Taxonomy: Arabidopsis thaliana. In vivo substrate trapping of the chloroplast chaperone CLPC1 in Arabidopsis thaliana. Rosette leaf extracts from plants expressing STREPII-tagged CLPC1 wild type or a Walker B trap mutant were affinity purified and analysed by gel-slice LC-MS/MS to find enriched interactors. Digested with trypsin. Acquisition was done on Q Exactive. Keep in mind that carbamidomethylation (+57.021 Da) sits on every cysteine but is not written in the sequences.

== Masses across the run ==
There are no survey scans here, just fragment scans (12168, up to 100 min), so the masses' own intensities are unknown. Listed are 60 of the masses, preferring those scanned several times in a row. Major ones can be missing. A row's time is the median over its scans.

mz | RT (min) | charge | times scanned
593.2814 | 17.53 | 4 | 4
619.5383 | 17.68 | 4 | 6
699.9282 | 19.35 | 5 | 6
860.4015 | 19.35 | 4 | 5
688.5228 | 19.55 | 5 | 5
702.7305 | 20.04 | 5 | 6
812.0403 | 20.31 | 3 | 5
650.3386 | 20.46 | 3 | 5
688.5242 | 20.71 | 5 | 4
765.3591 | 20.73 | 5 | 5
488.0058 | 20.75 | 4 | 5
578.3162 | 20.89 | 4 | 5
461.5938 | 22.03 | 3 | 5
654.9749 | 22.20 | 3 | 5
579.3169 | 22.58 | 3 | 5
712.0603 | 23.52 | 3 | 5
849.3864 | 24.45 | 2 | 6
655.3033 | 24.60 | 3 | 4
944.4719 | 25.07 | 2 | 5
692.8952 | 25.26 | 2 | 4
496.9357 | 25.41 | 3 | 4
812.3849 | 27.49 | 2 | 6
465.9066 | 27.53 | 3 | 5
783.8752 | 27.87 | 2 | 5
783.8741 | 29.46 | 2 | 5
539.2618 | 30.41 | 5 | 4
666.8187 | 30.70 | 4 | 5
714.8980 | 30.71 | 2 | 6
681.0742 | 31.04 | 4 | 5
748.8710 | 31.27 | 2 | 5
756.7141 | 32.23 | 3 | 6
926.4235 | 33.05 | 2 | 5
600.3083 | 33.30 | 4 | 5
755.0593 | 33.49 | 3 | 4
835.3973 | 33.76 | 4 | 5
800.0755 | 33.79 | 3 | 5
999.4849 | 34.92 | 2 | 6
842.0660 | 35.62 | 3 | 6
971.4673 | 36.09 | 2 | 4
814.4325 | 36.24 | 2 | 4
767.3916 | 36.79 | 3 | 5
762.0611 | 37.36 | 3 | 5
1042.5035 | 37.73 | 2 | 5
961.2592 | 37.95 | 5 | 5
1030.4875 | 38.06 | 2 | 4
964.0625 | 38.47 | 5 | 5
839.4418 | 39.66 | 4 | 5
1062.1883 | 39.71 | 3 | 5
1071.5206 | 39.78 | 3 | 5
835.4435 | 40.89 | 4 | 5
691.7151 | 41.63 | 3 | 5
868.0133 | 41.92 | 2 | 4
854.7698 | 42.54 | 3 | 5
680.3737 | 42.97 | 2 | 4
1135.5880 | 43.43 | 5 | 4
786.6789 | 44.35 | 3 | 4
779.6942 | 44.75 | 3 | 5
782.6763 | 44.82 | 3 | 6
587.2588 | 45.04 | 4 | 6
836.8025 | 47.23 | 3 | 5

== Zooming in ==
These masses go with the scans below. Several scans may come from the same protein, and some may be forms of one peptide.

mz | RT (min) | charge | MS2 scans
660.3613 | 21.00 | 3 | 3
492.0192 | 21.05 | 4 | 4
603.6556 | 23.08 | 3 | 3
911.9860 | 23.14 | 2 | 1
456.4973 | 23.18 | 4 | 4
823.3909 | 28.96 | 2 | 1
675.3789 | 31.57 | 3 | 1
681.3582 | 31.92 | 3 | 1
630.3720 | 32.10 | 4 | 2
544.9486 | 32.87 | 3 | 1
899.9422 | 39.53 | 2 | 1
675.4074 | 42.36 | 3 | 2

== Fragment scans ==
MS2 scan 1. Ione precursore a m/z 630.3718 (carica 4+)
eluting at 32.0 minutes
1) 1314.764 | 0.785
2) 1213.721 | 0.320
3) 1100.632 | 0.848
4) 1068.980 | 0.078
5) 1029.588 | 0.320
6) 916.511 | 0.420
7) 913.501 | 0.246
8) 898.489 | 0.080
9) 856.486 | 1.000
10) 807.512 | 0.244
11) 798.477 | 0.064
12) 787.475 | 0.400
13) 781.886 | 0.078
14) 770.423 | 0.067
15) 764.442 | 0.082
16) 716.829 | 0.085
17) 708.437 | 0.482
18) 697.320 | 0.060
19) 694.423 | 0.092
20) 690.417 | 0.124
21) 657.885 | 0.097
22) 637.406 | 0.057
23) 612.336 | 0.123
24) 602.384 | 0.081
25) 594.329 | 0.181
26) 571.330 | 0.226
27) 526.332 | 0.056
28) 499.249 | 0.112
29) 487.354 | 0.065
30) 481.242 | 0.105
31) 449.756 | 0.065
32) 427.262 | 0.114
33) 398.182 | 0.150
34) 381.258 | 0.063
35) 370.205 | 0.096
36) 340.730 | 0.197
Peak identities: 487.354 = y4 | 602.384 = y5 | 787.475 = y7 | 916.511 = y8 | 1029.588 = y9 | 1100.632 = y10 | 1213.721 = y11 | 1314.764 = y12 | 657.885 = y12(2+) | 764.442 = y14(2+) | 856.486 = y16(2+) | 571.330 = y16(3+) | 427.262 = b4 | 637.406 = b6 | 708.437 = b7 | 807.512 = b8 | 898.489 = y8-H2O | 449.756 = y8-H2O(2+) | 690.417 = b7-H2O | 499.249 = int(PSNVT) | 612.336 = int(PSNVTI)
Shortlist:
#1 IGKQPIAVPSNVTIALEGQDLKVK	confident, 99%
From: Large ribosomal subunit protein uL6c (RPL6, O23049)

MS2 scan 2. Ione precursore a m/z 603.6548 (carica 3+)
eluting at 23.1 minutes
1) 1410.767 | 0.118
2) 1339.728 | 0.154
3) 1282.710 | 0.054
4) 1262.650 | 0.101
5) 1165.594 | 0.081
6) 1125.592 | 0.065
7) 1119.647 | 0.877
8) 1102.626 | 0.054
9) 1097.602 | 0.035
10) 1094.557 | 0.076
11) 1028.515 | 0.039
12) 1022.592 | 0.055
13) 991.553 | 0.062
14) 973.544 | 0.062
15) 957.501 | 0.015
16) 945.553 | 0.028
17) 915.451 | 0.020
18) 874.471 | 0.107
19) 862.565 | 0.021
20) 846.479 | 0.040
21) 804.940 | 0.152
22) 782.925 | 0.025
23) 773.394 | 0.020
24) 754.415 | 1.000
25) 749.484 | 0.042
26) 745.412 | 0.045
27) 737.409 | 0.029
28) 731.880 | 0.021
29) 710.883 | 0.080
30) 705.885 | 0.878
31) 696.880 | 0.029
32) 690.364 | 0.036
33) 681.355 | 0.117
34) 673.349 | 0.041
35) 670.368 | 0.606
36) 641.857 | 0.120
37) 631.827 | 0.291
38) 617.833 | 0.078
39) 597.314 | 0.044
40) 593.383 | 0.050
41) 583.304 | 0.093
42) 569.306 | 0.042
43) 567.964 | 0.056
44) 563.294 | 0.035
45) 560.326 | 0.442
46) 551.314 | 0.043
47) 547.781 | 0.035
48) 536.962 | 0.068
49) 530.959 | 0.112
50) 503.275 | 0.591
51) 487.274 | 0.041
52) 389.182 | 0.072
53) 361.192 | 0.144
Peak identities: 593.383 = y5 | 749.484 = y6 | 862.565 = y7 | 1022.592 = y8 | 1119.647 = y9 | 560.326 = y9(2+) | 1282.710 = y10 | 641.857 = y10(2+) | 1339.728 = y11 | 670.368 = y11(2+) | 1410.767 = y12 | 705.885 = y12(2+) | 754.415 = y13(2+) | 503.275 = y13(3+) | 804.940 = y14(2+) | 536.962 = y14(3+) | 1102.626 = y9-NH3 | 773.394 = b14-H2O(2+) | 389.182 = int(PAGY) | 737.409 = int(PCIRPI)
Shortlist:
#1 AETPAGYPCIRPIHVK	confident, 99%
From: Germin-like protein subfamily 3 member 1 (GLP1, P94040)

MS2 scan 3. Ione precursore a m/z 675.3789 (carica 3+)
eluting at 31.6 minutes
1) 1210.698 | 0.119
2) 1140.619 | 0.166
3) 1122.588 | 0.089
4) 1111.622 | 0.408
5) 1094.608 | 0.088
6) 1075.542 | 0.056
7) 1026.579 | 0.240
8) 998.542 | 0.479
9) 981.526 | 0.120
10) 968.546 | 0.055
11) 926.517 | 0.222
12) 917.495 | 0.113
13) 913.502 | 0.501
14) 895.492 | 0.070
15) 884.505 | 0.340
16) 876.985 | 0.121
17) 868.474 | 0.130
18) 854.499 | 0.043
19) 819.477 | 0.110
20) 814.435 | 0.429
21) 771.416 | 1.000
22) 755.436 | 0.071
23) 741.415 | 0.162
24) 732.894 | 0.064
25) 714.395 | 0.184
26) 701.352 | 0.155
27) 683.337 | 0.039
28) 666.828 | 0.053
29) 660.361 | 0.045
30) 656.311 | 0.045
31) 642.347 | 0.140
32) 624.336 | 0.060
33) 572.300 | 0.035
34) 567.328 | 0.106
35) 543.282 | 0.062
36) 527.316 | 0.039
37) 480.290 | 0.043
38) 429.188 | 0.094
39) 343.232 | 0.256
Peak identities: 343.232 = y3 | 480.290 = y4 | 567.328 = y5 | 714.395 = y6 | 771.416 = y7 | 884.505 = y8 | 998.542 = y9 | 1111.622 = y10 | 1210.698 = y11 | 819.477 = y15(2+) | 876.985 = y16(2+) | 926.517 = y17(2+) | 572.300 = b6 | 701.352 = b7 | 814.435 = b8 | 913.502 = b9 | 1026.579 = b10 | 1140.619 = b11 | 981.526 = y9-NH3 | 1094.608 = y10-NH3 | 868.474 = y16-NH3(2+) | 968.546 = y18-NH3(2+) | 683.337 = b7-H2O | 895.492 = b9-H2O | 429.188 = int(GFSH)
Shortlist:
#1 ATVDGKELVLNLGFSHPVK	confident, 99%
From: Large ribosomal subunit protein uL6c (RPL6, O23049)

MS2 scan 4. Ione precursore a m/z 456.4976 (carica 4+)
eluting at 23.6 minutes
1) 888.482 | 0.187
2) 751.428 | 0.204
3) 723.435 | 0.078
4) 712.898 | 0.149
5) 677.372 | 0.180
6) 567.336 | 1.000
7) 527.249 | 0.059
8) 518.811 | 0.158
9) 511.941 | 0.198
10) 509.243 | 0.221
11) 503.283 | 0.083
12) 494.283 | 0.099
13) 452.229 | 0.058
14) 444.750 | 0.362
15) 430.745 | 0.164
Peak identities: 518.811 = y8(2+) | 567.336 = y9(2+) | 712.898 = y12(2+) | 527.249 = b6 | 509.243 = b6-H2O | 751.428 = int(PCIR(me)PI)
Shortlist:
#1 AETPAGYPCIR(me)PIHVK	doubtful, 35%
#2 other	leaning, 65%
From: Germin-like protein subfamily 3 member 1 (GLP1, P94040), if the peptide is right

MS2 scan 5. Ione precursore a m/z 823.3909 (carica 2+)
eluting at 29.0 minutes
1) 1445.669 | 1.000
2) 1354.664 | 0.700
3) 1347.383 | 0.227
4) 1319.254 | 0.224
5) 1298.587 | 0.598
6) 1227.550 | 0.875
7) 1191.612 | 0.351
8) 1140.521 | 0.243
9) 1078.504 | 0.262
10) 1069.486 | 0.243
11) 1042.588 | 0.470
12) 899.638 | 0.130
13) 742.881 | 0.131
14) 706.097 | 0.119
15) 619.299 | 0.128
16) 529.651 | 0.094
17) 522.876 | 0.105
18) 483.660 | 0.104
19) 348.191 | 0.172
Peak identities: 1069.486 = y9 | 1140.521 = y10 | 1227.550 = y11 | 1298.587 = y12 | 1445.669 = y13 | 348.191 = b3 | 1078.504 = b10 | 1191.612 = b11 | 1354.664 = b12
Shortlist:
#1 TVFASATERDIYTGD	confident, 99%
From: Proteasome subunit beta type-1 (PBF1, P42742)

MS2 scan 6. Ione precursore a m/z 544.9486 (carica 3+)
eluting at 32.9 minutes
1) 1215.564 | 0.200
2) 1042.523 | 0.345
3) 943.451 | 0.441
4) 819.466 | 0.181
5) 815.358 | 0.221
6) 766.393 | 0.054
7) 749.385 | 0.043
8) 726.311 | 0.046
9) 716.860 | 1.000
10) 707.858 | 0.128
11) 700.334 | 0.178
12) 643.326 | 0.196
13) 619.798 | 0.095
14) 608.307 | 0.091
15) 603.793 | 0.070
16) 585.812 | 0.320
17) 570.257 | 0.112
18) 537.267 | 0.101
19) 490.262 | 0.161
Peak identities: 537.267 = y5 | 700.334 = y6 | 815.358 = y7 | 943.451 = y8 | 1042.523 = y9 | 585.812 = y10(2+) | 643.326 = y11(2+) | 716.860 = y12(2+) | 766.393 = y13(2+) | 707.858 = y12-H2O(2+)
Shortlist:
#1 TVFDKVKDYFGDAK	confident, 99%
From: Protein HHL1, chloroplastic (HHL1, Q8LDL0)

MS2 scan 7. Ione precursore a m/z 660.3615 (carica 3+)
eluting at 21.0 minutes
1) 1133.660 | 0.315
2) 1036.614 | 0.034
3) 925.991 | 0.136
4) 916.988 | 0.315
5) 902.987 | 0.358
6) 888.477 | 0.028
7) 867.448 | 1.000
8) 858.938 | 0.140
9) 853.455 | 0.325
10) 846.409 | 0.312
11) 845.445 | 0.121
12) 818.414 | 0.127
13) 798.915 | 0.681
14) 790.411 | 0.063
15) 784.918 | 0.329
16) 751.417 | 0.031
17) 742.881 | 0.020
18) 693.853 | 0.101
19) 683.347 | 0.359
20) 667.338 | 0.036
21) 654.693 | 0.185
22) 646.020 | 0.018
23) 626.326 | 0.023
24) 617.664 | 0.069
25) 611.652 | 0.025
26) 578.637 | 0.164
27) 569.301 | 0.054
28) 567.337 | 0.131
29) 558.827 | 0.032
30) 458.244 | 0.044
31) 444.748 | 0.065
Peak identities: 1036.614 = y8 | 1133.660 = y9 | 567.337 = y9(2+) | 458.244 = b4 | 626.326 = b6 | 683.347 = b7 | 846.409 = b8 | 693.853 = b12(2+) | 798.915 = b14(2+) | 867.448 = b15(2+) | 916.988 = b16(2+) | 558.827 = y9-NH3(2+) | 902.987 = y16-H2O(2+) | 790.411 = b14-NH3(2+) | 858.938 = b15-NH3(2+) | 818.414 = a8 | 654.693 = precursor-NH3(3+)
Shortlist:
#1 RAETPAGYPCIR(me)PIHVK	fairly confident, 85%
#2 other	doubtful, 15%
From: Germin-like protein subfamily 3 member 1 (GLP1, P94040)

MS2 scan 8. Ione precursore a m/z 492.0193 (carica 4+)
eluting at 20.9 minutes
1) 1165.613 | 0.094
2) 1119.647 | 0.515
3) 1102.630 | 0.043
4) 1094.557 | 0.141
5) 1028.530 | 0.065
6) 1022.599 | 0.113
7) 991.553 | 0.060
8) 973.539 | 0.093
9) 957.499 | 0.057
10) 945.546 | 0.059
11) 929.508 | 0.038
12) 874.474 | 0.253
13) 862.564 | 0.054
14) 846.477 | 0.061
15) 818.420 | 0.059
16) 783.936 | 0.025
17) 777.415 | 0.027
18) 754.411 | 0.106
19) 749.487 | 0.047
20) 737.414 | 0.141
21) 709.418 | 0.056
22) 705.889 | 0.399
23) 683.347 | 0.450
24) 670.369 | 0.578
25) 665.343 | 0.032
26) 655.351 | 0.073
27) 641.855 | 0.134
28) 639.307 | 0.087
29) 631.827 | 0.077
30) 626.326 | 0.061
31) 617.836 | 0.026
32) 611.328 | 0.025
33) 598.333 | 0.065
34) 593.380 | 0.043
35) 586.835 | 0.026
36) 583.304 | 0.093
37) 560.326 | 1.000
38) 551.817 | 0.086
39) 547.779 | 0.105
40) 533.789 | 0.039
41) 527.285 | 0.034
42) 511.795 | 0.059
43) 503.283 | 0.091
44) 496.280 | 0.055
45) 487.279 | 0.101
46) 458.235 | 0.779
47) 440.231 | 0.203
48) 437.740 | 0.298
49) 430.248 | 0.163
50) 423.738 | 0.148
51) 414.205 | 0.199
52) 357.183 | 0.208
Relative to scan 7, this peptide measures about 14.01 Da lighter. The peaks in common include scan 7's b4, b6 and b7. Shifted by that mass, divided by the ion's charge: scan 7's y8 to 1022.599, y9 to 1119.647, y9(2+) to 560.326.
Peak identities: 593.380 = y5 | 749.487 = y6 | 862.564 = y7 | 1022.599 = y8 | 511.795 = y8(2+) | 1119.647 = y9 | 560.326 = y9(2+) | 641.855 = y10(2+) | 670.369 = y11(2+) | 705.889 = y12(2+) | 754.411 = y13(2+) | 503.283 = y13(3+) | 357.183 = b3 | 458.235 = b4 | 626.326 = b6 | 683.347 = b7 | 1102.630 = y9-NH3 | 551.817 = y9-NH3(2+) | 440.231 = b4-H2O | 665.343 = b7-H2O | 598.333 = a6 | 655.351 = a7 | 737.414 = int(PCIRPI)
Shortlist:
#1 RAETPAGYPCIRPIHVK	confident, 99%
From: Germin-like protein subfamily 3 member 1 (GLP1, P94040)

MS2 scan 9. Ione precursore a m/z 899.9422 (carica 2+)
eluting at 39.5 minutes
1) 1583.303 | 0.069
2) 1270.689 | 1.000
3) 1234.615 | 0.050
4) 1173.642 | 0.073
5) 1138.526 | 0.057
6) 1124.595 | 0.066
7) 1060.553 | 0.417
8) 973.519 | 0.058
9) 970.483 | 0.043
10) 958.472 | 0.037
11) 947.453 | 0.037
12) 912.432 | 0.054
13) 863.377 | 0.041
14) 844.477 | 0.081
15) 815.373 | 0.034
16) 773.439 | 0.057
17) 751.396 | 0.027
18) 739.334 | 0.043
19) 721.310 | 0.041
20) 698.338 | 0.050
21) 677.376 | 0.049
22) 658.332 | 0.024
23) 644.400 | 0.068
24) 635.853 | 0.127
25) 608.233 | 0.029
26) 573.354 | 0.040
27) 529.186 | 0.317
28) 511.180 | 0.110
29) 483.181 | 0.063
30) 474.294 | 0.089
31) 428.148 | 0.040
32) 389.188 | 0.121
Peak identities: 474.294 = y4 | 573.354 = y5 | 644.400 = y6 | 773.439 = y7 | 844.477 = y8 | 973.519 = y9 | 1060.553 = y10 | 1173.642 = y11 | 1270.689 = y12 | 635.853 = y12(2+) | 428.148 = b4 | 529.186 = b5 | 739.334 = b7 | 677.376 = y13-H2O(2+) | 511.180 = b5-H2O | 608.233 = b6-H2O | 721.310 = b7-H2O
Shortlist:
#1 (pyro)-QDSNTPLSEAEAVDLVK	confident, 99%
From: Proteasome subunit beta type-1 (PBF1, P42742)

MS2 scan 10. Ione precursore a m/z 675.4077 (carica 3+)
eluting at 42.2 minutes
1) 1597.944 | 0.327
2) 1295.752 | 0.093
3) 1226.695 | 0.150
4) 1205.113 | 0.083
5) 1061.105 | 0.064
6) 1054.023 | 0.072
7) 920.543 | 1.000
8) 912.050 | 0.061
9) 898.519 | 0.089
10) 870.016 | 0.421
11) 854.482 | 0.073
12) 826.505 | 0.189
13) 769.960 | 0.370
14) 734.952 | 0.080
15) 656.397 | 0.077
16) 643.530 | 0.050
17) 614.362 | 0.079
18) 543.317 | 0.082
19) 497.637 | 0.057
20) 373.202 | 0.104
Peak identities: 543.317 = y5 | 656.397 = y6 | 898.519 = y8 | 1226.695 = y11 | 769.960 = y14(2+) | 826.505 = y15(2+) | 870.016 = y16(2+) | 920.543 = y17(2+) | 373.202 = b4
Shortlist:
#1 ALTSLALKEAKELIEGLPK	fairly confident, 90%
From: Large ribosomal subunit protein bL12cz (RPL12A, P36210) (or a close relative)

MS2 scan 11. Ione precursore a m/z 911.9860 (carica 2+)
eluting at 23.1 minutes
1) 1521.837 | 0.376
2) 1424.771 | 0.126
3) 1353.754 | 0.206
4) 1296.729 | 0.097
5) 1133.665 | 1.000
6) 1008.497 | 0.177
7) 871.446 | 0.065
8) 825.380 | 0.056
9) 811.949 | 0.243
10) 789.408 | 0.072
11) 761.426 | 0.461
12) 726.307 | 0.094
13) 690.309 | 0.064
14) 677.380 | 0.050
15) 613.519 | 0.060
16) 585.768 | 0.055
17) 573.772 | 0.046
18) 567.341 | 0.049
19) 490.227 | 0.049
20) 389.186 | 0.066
Peak identities: 1133.665 = y9 | 567.341 = y9(2+) | 1296.729 = y10 | 1353.754 = y11 | 677.380 = y11(2+) | 1521.837 = y13 | 761.426 = y13(2+) | 811.949 = y14(2+) | 690.309 = b7 | 789.408 = b14(2+) | 389.186 = int(PAGY)
Shortlist:
#1 AETPAGYPCIR(me)PIHVK	doubtful, 35%
#2 other	leaning, 65%
From: Germin-like protein subfamily 3 member 1 (GLP1, P94040), if the peptide is right

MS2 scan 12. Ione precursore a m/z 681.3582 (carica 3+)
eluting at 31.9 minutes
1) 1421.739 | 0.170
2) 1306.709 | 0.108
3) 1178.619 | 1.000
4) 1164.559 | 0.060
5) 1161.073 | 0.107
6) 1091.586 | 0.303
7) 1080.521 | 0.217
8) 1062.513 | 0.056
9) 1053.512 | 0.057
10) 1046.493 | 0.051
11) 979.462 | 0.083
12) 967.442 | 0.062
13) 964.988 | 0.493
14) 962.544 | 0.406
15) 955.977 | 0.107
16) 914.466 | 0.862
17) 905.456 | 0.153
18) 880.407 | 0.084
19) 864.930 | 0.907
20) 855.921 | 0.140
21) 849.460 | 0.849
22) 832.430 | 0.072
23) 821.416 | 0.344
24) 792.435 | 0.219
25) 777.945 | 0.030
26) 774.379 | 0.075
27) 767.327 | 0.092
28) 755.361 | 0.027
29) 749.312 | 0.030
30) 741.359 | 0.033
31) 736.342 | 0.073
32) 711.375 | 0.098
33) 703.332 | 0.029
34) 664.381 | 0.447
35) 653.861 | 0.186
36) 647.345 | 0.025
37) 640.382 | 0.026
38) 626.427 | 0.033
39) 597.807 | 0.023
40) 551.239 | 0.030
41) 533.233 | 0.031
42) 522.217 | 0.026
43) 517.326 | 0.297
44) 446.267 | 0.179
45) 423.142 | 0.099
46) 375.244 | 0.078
Peak identities: 446.267 = y4 | 664.381 = y6 | 792.435 = y7 | 849.460 = y8 | 962.544 = y9 | 1091.586 = y10 | 1178.619 = y11 | 1306.709 = y12 | 653.861 = y12(2+) | 1421.739 = y13 | 711.375 = y13(2+) | 821.416 = y15(2+) | 864.930 = y16(2+) | 914.466 = y17(2+) | 964.988 = y18(2+) | 1080.521 = b10 | 647.345 = y6-NH3 | 832.430 = y8-NH3 | 855.921 = y16-H2O(2+) | 905.456 = y17-H2O(2+) | 955.977 = y18-H2O(2+) | 1062.513 = b10-H2O
Shortlist:
#1 ITVSGYDKSEIGQFAATVR	confident, 99%
From: Large ribosomal subunit protein uL6c (RPL6, O23049)

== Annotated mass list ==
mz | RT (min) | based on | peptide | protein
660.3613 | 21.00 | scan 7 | RAETPAGYPCIR(me)PIHVK | GLP1
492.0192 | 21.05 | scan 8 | RAETPAGYPCIRPIHVK | GLP1
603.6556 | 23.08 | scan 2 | AETPAGYPCIRPIHVK | GLP1
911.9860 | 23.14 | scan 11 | AETPAGYPCIR(me)PIHVK (only a guess) | GLP1, if the peptide is right
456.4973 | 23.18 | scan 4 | AETPAGYPCIR(me)PIHVK (only a guess) | GLP1, if the peptide is right
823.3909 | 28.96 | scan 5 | TVFASATERDIYTGD | PBF1
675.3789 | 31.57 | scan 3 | ATVDGKELVLNLGFSHPVK | RPL6
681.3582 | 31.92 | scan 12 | ITVSGYDKSEIGQFAATVR | RPL6
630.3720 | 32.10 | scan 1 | IGKQPIAVPSNVTIALEGQDLKVK | RPL6
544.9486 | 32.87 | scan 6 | TVFDKVKDYFGDAK | HHL1
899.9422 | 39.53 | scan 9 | (pyro)-QDSNTPLSEAEAVDLVK | PBF1
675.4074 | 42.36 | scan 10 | ALTSLALKEAKELIEGLPK | RPL12A (or a close relative)

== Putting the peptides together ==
- Scans 1, 3 and 12: 3 peptides of Large ribosomal subunit protein uL6c (RPL6, O23049). These scans cover residues 46-69, 139-157 and 174-192 of its 223 residues.
- Scans 2, 7 and 8: 2 peptides of Germin-like protein subfamily 3 member 1 (GLP1, P94040). These scans cover residues 29-45 of its 208 residues. Scans 4 and 11 may belong here too.
- Scans 5 and 9: 2 peptides of Proteasome subunit beta type-1 (PBF1, P42742). These scans cover residues 170-201 of its 223 residues.